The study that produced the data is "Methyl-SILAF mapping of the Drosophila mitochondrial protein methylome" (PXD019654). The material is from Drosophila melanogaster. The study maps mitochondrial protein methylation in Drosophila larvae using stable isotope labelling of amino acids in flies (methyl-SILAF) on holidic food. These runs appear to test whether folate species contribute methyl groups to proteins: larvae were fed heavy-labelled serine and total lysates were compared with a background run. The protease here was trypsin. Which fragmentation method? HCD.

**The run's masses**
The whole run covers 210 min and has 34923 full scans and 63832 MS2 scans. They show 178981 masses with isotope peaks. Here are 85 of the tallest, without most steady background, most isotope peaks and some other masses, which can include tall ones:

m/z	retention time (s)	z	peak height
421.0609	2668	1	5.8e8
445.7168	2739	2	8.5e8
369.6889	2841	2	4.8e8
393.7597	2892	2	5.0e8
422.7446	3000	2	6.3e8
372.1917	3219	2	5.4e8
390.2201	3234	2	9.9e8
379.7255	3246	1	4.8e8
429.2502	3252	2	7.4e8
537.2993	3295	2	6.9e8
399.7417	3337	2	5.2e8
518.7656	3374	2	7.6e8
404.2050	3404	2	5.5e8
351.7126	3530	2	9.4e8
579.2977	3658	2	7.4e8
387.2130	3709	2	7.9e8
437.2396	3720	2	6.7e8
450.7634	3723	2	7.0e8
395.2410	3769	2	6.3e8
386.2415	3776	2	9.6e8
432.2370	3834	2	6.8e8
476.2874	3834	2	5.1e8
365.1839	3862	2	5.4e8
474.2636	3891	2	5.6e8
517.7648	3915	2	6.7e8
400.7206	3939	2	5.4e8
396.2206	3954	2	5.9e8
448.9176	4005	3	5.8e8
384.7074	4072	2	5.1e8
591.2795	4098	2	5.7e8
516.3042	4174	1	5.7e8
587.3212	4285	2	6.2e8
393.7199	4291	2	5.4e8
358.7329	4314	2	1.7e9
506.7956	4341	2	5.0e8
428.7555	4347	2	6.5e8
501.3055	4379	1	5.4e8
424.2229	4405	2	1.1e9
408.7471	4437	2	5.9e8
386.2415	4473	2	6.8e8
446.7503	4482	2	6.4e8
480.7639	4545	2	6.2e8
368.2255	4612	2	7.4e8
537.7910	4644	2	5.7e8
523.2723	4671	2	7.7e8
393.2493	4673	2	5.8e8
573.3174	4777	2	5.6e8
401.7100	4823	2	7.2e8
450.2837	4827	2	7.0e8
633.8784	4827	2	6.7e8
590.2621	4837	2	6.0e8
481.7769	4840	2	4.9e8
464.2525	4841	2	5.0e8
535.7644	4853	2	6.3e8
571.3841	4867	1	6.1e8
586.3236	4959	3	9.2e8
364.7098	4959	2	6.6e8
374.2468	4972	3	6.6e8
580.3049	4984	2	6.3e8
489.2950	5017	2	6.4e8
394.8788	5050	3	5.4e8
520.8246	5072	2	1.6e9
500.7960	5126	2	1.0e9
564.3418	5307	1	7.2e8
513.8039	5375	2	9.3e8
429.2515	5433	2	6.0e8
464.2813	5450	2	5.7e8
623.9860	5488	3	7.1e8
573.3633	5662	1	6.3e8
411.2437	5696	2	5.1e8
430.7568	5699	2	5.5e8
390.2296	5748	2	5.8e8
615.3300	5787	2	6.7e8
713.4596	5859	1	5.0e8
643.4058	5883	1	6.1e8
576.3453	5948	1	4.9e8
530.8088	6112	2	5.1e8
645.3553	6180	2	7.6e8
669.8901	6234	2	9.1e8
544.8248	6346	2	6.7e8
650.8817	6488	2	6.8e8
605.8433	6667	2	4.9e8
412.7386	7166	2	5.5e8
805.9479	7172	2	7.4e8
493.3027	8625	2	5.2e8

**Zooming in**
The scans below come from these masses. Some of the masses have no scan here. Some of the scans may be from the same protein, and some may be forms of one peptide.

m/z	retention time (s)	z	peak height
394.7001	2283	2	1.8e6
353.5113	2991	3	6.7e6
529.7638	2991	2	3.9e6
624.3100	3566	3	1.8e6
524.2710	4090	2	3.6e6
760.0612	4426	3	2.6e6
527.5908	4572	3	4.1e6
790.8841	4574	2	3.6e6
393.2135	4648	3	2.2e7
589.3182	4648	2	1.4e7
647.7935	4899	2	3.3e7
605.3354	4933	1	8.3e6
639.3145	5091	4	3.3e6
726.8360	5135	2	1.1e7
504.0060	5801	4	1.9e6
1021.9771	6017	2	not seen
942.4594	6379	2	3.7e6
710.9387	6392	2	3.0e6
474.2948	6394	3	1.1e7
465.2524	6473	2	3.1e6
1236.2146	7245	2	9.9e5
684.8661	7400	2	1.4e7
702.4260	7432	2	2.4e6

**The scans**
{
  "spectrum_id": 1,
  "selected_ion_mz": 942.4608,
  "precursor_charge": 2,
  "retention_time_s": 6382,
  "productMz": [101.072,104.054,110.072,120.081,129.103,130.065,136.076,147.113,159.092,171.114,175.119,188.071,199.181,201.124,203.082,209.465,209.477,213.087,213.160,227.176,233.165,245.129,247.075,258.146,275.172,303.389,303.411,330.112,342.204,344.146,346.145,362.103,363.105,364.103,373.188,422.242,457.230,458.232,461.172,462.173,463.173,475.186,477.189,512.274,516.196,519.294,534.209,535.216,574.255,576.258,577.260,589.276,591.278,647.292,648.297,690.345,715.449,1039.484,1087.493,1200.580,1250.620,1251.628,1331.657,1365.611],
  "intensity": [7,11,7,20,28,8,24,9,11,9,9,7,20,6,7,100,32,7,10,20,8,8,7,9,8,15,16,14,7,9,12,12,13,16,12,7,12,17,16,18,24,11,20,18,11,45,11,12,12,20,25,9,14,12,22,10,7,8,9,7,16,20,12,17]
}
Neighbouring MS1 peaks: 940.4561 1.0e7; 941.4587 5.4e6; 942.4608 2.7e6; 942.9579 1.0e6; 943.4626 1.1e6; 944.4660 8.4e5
Peak annotations:
ion	m/z
imm Q	101.072
imm F	120.081
y1-H2O	129.103
imm Y	136.076
y1	147.113
y2-NH3	258.146
y2	275.172
b3-NH3	373.188
y3	422.242
y4	519.294
b9	1039.484
b11	1365.611
Best candidate: KFNYNSGLDYYPFQK (confidence 0.90)
Protein: Small ribosomal subunit protein bS6m (mRpS6, Q9VZD5)

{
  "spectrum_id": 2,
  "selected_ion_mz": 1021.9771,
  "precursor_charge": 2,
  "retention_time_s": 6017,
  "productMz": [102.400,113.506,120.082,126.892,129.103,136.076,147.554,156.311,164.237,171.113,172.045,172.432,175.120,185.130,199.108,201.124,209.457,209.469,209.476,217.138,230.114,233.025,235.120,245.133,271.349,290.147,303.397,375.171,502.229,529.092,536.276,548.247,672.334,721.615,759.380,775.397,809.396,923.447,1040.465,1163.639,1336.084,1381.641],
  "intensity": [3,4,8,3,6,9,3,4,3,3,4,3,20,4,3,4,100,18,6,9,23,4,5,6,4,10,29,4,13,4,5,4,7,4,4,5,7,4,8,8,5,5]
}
Peak annotations:
ion	m/z
y1	175.120
b2	201.124
y2	290.147
y4	502.229
y6	672.334
y7	809.396
y9	1040.465
y12	1381.641
Best candidate: SIC[Carbamidomethyl]TSINNIAC[Carbamidomethyl]HGIPDDR (confidence 0.90)
Protein: Methionine aminopeptidase (CG5188-RA, H1UUC3)

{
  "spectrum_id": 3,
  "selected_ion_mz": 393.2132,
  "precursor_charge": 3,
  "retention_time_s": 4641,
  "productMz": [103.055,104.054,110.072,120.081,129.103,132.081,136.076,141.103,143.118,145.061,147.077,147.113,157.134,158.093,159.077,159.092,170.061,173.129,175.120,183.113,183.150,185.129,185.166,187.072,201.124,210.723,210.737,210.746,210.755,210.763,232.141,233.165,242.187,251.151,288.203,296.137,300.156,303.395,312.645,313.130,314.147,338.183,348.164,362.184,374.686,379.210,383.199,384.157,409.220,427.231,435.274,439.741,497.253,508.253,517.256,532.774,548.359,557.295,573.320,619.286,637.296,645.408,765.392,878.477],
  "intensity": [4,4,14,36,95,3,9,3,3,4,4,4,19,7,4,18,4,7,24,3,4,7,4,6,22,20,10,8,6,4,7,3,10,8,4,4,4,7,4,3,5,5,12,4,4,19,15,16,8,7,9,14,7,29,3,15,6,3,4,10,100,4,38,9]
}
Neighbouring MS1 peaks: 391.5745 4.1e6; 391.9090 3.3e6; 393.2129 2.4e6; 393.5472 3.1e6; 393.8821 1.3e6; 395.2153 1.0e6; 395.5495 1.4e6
Peak annotations:
ion	m/z
imm F	120.081
a2	157.134
y1-NH3	158.093
int(AD-CO)	159.077
y1	175.120
b2	185.129
int(AD)	187.072
y2	232.141
int(LK)	242.187
b3	300.156
y3-NH3	362.184
y6-NH3^2	374.686
y3	379.210
y6^2	383.199
y7^2	439.741
y8^2	497.253
y4	508.253
y9^2	532.774
y5-H2O	619.286
y5	637.296
y6	765.392
y7	878.477
Best candidate: IADLKEEFGR (confidence 0.99)
Protein: Small ribosomal subunit protein bS6m (mRpS6, Q9VZD5)

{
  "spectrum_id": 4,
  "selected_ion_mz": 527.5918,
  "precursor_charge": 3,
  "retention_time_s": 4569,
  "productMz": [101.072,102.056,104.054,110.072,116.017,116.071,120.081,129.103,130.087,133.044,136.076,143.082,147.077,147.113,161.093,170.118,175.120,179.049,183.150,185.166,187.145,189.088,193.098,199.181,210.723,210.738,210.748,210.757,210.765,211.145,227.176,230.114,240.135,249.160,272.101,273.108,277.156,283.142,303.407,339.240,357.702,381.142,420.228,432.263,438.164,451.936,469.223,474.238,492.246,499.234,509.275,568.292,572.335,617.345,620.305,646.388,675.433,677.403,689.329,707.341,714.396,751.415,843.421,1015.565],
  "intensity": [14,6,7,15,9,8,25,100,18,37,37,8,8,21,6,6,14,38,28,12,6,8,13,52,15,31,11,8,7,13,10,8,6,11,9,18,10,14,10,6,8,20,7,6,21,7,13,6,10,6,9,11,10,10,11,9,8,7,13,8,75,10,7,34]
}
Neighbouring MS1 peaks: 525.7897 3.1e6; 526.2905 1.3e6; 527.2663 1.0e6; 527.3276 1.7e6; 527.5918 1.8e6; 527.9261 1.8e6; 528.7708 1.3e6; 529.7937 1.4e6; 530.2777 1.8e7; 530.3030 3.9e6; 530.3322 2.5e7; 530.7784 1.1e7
Peak annotations:
ion	m/z
imm Q	101.072
imm E	102.056
imm F	120.081
y1-H2O	129.103
y1-NH3	130.087
imm C(cam)	133.044
y1	147.113
int(PGQ)	283.142
y6^2	357.702
y3	432.263
int(PGQW)	469.223
b4-H2O	474.238
b4	492.246
int(PGQWV)	568.292
y5	617.345
b5	620.305
b6-H2O	689.329
b6	707.341
y6	714.396
Best candidate: KSFEQSC[Carbamidomethyl]PGQWVK (confidence 0.99)
Protein: GH09380p1 (Dmel\CG42376, B7Z107)

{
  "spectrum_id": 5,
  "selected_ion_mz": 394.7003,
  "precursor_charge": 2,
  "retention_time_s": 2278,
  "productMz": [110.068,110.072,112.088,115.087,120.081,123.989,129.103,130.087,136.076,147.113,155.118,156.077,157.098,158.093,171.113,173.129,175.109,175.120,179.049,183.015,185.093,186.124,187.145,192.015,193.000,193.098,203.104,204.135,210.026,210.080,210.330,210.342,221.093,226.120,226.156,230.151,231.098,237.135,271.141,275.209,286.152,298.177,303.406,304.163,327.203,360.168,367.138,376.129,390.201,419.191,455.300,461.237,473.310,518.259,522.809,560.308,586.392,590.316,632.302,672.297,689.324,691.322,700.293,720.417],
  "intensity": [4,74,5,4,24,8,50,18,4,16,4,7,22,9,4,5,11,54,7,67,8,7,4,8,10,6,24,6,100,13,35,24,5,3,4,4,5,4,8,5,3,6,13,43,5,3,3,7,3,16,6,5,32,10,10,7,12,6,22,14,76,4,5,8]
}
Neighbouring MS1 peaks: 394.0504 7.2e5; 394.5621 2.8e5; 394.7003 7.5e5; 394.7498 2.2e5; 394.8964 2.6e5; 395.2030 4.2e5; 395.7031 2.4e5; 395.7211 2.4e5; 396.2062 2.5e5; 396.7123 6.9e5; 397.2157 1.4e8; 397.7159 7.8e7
Peak annotations:
ion	m/z
imm R-NH3	112.088
a2	129.103
b2	157.098
y1-NH3	158.093
y1	175.120
b3	271.141
y2-H2O	286.152
y2	304.163
y3	419.191
y4	518.259
y5	632.302
y6-NH3	672.297
y6	689.324
Best candidate: VGNVDER (confidence 0.99)
Protein: Methionine aminopeptidase (CG5188-RA, H1UUC3)

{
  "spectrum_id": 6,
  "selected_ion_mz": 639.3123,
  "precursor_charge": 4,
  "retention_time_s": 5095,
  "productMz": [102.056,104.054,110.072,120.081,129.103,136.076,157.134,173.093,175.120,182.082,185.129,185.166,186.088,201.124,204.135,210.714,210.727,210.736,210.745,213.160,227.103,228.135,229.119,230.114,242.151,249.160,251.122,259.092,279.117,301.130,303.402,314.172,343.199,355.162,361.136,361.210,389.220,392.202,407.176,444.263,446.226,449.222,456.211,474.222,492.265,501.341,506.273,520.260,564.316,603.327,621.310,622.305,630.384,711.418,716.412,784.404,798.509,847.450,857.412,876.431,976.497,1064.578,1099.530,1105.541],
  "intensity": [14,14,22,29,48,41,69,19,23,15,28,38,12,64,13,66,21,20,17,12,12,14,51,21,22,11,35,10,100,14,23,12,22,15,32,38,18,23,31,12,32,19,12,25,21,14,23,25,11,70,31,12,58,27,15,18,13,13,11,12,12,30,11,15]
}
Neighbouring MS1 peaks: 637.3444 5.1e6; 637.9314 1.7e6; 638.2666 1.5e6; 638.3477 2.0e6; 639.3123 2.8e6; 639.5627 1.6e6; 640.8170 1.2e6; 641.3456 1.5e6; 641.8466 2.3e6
Peak annotations:
ion	m/z
imm E	102.056
imm M	104.054
imm H	110.072
imm Y	136.076
y1	175.120
a2	201.124
b2	229.119
int(PEQ)	355.162
y4	506.273
y5	603.327
y6	716.412
y7	847.450
y14^2	857.412
y8	976.497
b19-H2O^2	1099.530
y9	1105.541
Best candidate: VEEPEQKPC[Carbamidomethyl]TLHEEMLPPAYR picked at isotope +1 (confidence 0.90)
Protein: Small ribosomal subunit protein bS6m (mRpS6, Q9VZD5)

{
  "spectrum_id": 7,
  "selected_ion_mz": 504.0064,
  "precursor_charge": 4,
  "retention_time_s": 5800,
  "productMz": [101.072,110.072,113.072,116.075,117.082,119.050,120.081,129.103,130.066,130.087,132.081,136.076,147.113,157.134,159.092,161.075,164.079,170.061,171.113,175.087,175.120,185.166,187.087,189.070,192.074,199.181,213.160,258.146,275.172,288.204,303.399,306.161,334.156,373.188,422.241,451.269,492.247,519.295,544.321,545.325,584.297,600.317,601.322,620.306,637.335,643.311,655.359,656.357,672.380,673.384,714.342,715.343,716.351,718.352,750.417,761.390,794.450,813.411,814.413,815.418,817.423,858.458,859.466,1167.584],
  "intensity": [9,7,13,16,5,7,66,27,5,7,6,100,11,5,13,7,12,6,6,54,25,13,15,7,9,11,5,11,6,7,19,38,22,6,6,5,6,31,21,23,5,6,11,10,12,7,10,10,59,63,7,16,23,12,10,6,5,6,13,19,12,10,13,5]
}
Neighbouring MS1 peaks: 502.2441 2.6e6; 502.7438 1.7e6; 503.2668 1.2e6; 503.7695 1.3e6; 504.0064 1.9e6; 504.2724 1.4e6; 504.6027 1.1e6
Peak annotations:
ion	m/z
imm Q	101.072
imm F	120.081
b2^2	129.103
y1-NH3	130.087
imm Y	136.076
y1	147.113
y2-NH3	258.146
y2	275.172
int(PFQ)	373.188
y3	422.241
y4	519.295
b10^2	584.297
b10	1167.584
Best candidate: KKFNYNSGLDYYPFQK picked at isotope +1 (confidence 0.90)
Protein: Small ribosomal subunit protein bS6m (mRpS6, Q9VZD5)

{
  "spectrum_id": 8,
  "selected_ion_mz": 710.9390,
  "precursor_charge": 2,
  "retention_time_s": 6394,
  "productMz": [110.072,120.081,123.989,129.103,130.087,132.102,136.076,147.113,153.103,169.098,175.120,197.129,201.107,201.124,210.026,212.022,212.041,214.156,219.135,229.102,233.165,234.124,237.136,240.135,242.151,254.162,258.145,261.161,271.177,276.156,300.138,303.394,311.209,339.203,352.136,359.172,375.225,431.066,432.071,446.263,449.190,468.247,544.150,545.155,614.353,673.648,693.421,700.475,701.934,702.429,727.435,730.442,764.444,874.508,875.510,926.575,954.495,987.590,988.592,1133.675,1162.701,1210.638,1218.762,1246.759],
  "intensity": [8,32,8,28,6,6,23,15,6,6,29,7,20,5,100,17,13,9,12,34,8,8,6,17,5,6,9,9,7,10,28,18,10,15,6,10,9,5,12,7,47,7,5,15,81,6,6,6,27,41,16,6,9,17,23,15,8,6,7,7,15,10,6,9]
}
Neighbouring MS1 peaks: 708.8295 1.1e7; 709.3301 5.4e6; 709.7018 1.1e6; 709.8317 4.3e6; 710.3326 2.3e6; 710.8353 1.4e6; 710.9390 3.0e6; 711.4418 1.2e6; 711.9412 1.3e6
Peak annotations:
ion	m/z
y1	175.120
a2	214.156
b2	242.151
y2-NH3	271.177
a3	311.209
b3	339.203
y6	700.475
precursor-H2O^2	701.934
precursor-NH3^2	702.429
y8	926.575
b10	1133.675
y10-NH3	1162.701
a11	1218.762
b11	1246.759
Best candidate: QLPRPELISVIR (confidence 0.99)
Protein: Small ribosomal subunit protein bS6m (mRpS6, Q9VZD5)

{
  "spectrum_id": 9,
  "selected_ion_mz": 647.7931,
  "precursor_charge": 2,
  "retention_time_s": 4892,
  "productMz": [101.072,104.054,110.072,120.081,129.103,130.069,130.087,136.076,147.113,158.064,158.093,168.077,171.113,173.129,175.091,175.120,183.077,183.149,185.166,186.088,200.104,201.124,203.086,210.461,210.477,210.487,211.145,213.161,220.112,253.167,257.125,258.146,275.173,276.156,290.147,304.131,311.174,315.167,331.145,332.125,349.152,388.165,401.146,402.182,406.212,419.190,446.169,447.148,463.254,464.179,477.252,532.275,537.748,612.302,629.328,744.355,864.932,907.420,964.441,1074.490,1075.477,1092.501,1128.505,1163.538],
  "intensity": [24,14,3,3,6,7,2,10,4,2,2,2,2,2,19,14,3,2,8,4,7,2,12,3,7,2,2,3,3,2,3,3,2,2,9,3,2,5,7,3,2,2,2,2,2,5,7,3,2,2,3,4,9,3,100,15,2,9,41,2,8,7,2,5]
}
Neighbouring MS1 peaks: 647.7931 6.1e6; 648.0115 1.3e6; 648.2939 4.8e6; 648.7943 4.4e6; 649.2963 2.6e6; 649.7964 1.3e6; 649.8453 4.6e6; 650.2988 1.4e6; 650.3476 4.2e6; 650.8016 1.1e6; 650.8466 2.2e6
Peak annotations:
ion	m/z
imm Q	101.072
imm M	104.054
imm Y	136.076
y1-NH3	158.093
a2	175.091
y1	175.120
int(PL-CO)	183.149
int(QG)	186.088
int(AQ)	200.104
b2	203.086
int(PL)	211.145
int(AQG)	257.125
y2	290.147
y5^2	315.167
b3	331.145
int(QGY)	349.152
b4	388.165
y3	419.190
int(QGYD)	464.179
y4	532.275
y9-H2O^2	537.748
y5-NH3	612.302
y5	629.328
y6	744.355
y7	907.420
y8	964.441
y9-H2O	1074.490
y9-NH3	1075.477
y9	1092.501
y10	1163.538
Best candidate: MAQGYDPLEDR (confidence 0.99)
Protein: GH09380p1 (Dmel\CG42376, B7Z107)

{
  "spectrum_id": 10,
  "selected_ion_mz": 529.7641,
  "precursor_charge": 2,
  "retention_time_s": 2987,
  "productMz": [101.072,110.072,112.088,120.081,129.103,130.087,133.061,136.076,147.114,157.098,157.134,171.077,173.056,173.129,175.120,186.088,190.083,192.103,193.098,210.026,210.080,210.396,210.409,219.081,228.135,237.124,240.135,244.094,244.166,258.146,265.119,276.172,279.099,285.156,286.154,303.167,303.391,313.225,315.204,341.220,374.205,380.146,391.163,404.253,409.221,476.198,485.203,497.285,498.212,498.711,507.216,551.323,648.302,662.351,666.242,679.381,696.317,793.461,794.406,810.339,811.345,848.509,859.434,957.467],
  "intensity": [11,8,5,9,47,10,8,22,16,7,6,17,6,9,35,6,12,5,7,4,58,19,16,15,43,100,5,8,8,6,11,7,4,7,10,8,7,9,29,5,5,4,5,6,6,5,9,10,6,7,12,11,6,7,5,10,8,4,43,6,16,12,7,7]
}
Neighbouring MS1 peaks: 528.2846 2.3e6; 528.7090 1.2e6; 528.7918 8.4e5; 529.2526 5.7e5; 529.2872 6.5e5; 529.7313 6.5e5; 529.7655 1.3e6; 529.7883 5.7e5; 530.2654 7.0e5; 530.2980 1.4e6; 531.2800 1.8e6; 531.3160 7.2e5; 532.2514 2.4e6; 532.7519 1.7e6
Peak annotations:
ion	m/z
imm Q	101.072
imm F	120.081
y1-H2O	129.103
y1-NH3	130.087
imm Y	136.076
y1	147.114
a2	237.124
y2-H2O	258.146
b2	265.119
b3	380.146
int(DQF)	391.163
y3	404.253
y4	551.323
y5-NH3	662.351
y5	679.381
y6	794.406
y7	957.467
Best candidate: TYDQFKEK (confidence 0.99)
Protein: GH09380p1 (Dmel\CG42376, B7Z107)

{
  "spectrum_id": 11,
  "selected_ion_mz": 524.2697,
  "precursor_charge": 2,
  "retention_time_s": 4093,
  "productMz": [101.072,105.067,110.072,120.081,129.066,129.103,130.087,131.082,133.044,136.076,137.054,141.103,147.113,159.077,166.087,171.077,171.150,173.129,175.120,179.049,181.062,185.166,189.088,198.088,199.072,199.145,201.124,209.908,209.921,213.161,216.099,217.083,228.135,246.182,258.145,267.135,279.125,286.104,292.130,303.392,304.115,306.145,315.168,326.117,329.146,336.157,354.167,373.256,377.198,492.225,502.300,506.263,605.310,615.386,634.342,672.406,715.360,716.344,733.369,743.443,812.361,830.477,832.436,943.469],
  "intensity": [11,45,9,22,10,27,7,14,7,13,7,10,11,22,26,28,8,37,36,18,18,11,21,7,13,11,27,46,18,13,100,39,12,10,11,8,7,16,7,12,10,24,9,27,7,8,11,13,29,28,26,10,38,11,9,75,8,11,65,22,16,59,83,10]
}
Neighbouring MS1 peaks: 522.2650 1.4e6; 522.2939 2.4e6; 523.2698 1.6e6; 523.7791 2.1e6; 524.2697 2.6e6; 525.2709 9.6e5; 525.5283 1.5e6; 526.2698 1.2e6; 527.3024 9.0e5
Peak annotations:
ion	m/z
imm Q	101.072
y1	175.120
b2-H2O	198.088
b2-NH3	199.072
b2	216.099
b3	315.168
y3	377.198
y4	492.225
y5	605.310
y6-H2O	715.360
y6-NH3	716.344
y6	733.369
y7	832.436
y8-NH3	943.469
Best candidate: SQVQIDAMR (confidence 0.99)
Protein: Methionine aminopeptidase (CG5188-RA, H1UUC3)

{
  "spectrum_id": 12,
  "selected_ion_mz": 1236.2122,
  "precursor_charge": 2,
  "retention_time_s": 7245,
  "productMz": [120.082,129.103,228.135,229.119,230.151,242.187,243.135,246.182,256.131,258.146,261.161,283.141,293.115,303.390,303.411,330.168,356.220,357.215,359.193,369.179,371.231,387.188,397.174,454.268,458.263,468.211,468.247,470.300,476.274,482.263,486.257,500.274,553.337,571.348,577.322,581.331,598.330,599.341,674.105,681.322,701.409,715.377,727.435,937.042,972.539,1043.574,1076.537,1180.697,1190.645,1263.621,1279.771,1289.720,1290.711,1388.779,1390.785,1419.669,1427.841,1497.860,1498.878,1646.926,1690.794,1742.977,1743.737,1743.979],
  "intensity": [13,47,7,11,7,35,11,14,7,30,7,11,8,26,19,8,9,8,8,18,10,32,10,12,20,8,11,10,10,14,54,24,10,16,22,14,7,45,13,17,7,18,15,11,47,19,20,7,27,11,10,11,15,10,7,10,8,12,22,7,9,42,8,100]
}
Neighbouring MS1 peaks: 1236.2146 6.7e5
Peak annotations: no ion series assigned
Best candidate: unassigned

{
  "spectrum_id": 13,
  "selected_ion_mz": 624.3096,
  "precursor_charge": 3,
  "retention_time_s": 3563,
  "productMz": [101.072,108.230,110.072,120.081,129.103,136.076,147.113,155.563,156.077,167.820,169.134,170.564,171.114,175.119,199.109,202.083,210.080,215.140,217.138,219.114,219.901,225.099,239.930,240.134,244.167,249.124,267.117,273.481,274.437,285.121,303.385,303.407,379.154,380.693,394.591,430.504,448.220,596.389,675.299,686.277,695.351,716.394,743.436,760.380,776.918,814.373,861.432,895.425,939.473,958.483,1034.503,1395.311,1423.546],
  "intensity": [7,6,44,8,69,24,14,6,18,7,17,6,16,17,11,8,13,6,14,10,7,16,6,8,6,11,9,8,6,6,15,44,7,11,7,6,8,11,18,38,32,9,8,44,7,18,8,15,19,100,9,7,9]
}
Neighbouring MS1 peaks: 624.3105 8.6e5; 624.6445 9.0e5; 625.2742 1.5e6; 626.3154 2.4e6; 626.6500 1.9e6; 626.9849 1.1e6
Peak annotations:
ion	m/z
imm Q	101.072
imm H	110.072
y1	175.119
b2	225.099
y6^2	380.693
b9-H2O^2	448.220
b7	686.277
y6	760.380
b8	814.373
y7	861.432
b9-H2O	895.425
y8	958.483
Best candidate: HSSTSGEKVPTPC[Carbamidomethyl]QSLR (confidence 0.90)
Protein: GH09380p1 (Dmel\CG42376, B7Z107)

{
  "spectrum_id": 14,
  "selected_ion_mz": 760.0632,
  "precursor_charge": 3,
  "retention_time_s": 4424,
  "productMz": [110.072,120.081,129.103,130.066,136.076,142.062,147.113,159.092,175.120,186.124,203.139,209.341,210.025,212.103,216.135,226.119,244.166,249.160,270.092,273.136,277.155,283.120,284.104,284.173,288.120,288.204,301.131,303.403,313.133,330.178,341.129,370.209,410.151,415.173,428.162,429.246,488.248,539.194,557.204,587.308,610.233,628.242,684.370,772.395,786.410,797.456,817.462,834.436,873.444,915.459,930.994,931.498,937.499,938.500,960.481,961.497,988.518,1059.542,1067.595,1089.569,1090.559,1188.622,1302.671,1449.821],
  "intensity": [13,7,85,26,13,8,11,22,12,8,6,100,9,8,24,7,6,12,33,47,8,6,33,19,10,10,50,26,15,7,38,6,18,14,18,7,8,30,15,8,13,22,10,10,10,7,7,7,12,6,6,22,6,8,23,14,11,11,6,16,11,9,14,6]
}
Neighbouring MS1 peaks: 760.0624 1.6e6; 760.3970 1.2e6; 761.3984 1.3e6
Peak annotations:
ion	m/z
imm Y	136.076
y1	175.120
y4	488.248
y5	587.308
y7	772.395
y8	873.444
y9	960.481
y10	1059.542
Best candidate: VKGDTGKYEQIVSTGQVSPER (confidence 0.90)
Protein: Methionine aminopeptidase (CG5188-RA, H1UUC3)

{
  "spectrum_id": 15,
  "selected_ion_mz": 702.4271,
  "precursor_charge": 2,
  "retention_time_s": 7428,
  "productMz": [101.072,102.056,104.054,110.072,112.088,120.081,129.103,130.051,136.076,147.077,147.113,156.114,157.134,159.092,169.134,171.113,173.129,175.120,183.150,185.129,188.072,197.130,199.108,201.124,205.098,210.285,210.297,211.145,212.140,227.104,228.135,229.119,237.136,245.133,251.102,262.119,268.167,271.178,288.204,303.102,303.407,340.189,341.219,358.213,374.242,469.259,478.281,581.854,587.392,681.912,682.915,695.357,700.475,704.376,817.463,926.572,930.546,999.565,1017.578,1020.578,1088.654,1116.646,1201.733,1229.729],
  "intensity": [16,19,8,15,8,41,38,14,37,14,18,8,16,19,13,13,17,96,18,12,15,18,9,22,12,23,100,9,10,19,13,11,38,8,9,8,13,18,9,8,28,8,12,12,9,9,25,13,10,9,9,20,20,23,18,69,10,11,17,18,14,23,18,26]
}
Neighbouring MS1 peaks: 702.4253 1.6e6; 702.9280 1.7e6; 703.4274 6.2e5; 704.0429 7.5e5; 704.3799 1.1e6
Compared with scan 8, the neutral mass is about 17.02 Da lighter. The peaks in common include scan 8's y1, y6 and y8. Moved by the same mass: scan 8's b10 to 1116.646, b11 to 1229.729.
Peak annotations:
ion	m/z
imm Q	101.072
imm E	102.056
imm R-NH3	112.088
y1	175.120
a2	197.130
y2-NH3	271.178
y2	288.204
int(PEL)	340.189
b4	478.281
y10-NH3^2	581.854
y5	587.392
y6	700.475
b6	704.376
b7	817.463
y8	926.572
b8	930.546
b9-H2O	999.565
b9	1017.578
a10	1088.654
b10	1116.646
a11	1201.733
b11	1229.729
Best candidate: [Gln->pyro-Glu]-QLPRPELISVIR (confidence 0.99)
Protein: Small ribosomal subunit protein bS6m (mRpS6, Q9VZD5)

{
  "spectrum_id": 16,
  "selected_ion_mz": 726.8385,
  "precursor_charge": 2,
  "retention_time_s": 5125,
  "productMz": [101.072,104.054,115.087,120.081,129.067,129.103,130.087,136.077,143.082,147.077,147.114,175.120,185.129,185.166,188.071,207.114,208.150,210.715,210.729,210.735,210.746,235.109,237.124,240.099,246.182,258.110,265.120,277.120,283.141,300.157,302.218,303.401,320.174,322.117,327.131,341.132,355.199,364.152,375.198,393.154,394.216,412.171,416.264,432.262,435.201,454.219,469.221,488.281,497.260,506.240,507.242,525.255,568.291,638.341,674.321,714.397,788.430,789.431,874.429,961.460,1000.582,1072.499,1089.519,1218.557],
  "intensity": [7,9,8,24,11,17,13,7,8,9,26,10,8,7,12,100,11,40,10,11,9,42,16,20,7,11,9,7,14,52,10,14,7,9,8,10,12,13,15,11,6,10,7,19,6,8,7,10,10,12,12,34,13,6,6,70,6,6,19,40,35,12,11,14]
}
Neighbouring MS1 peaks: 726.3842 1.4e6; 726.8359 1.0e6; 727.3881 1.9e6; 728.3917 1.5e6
Relative to scan 4, the neutral mass is about 128.09 Da lighter. Recurring here: that scan's y1, y3 and y6. Shifted by that mass: that scan's b4 to 364.152 (b3 here).
Peak annotations:
ion	m/z
imm Q	101.072
imm F	120.081
y1-H2O	129.103
y1-NH3	130.087
y1	147.114
a2	207.114
b2	235.109
int(EQ-H2O)	240.099
y2	246.182
int(EQ)	258.110
int(FE)	277.120
int(PGQ)	283.141
b3	364.152
y3	432.262
int(PGQW)	469.221
int(PGQWV)	568.291
y6	714.397
y7	874.429
y8	961.460
y9-NH3	1072.499
y9	1089.519
y10	1218.557
Best candidate: SFEQSC[Carbamidomethyl]PGQWVK (confidence 0.99)
Protein: GH09380p1 (Dmel\CG42376, B7Z107)

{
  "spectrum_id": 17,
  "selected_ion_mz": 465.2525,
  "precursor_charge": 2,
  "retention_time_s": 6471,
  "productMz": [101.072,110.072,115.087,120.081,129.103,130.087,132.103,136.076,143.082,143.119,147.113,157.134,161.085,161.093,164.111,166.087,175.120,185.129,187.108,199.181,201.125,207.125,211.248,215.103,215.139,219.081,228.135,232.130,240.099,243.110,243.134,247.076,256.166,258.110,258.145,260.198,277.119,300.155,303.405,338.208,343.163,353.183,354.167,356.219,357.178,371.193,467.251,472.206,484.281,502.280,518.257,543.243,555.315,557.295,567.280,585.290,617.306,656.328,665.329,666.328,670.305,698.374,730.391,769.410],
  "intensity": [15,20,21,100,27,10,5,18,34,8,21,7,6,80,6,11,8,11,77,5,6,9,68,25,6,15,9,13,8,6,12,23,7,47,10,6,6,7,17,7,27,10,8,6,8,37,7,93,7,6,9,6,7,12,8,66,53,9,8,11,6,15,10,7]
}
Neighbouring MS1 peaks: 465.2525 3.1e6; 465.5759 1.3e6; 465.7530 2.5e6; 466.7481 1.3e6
Peak annotations:
ion	m/z
imm Q	101.072
y2-H2O	143.082
y2	161.093
a2	187.108
b2	215.103
y3	232.130
int(IAA)	256.166
int(EII-H2O)	338.208
b3	343.163
int(QEI-H2O)	353.183
int(EII)	356.219
int(VQE)	357.178
int(QEI)	371.193
b4	472.206
int(QEII)	484.281
a5	557.295
b5-H2O	567.280
b5	585.290
b6	698.374
b7	769.410
Best candidate: DVQEIIAAA (confidence 0.99)
Protein: Small ribosomal subunit protein bS6m (mRpS6, Q9VZD5)

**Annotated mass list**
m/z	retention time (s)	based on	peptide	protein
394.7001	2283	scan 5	VGNVDER	Methionine aminopeptidase (H1UUC3)
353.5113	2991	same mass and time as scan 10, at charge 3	TYDQFKEK	GH09380p1 (B7Z107)
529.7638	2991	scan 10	TYDQFKEK	GH09380p1 (B7Z107)
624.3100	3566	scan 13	HSSTSGEKVPTPC[Carbamidomethyl]QSLR	GH09380p1 (B7Z107)
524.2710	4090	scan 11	SQVQIDAMR	Methionine aminopeptidase (H1UUC3)
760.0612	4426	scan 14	VKGDTGKYEQIVSTGQVSPER	Methionine aminopeptidase (H1UUC3)
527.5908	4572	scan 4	KSFEQSC[Carbamidomethyl]PGQWVK	GH09380p1 (B7Z107)
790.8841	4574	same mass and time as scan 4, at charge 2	KSFEQSC[Carbamidomethyl]PGQWVK	GH09380p1 (B7Z107)
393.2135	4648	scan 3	IADLKEEFGR	mRpS6
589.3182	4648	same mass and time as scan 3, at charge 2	IADLKEEFGR	mRpS6
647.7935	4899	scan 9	MAQGYDPLEDR	GH09380p1 (B7Z107)
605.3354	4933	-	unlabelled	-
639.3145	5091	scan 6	VEEPEQKPC[Carbamidomethyl]TLHEEMLPPAYR picked at isotope +1	mRpS6
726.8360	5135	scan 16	SFEQSC[Carbamidomethyl]PGQWVK	GH09380p1 (B7Z107)
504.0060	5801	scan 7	KKFNYNSGLDYYPFQK picked at isotope +1	mRpS6
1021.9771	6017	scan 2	SIC[Carbamidomethyl]TSINNIAC[Carbamidomethyl]HGIPDDR	Methionine aminopeptidase (H1UUC3)
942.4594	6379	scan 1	KFNYNSGLDYYPFQK	mRpS6
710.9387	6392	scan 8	QLPRPELISVIR	mRpS6
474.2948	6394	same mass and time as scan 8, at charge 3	QLPRPELISVIR	mRpS6
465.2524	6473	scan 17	DVQEIIAAA	mRpS6
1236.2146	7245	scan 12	unlabelled	-
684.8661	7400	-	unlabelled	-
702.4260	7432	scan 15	[Gln->pyro-Glu]-QLPRPELISVIR	mRpS6

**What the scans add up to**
- Scans 1, 3, 6, 7, 8, 15 and 17: 6 peptides of Small ribosomal subunit protein bS6m (mRpS6, Q9VZD5). These scans cover residues 12-23, 75-84, 96-116, 118-126 and 132-147 of its 147 residues.
- Scans 2, 5, 11 and 14: 4 peptides of Methionine aminopeptidase (CG5188-RA, H1UUC3). These scans cover residues 31-51, 80-88, 140-157 and 186-192 of its 322 residues.
- Scans 4, 9, 10, 13 and 16: 5 peptides of GH09380p1 (Dmel\CG42376, B7Z107). These scans cover residues 30-59 and 66-84 of its 92 residues.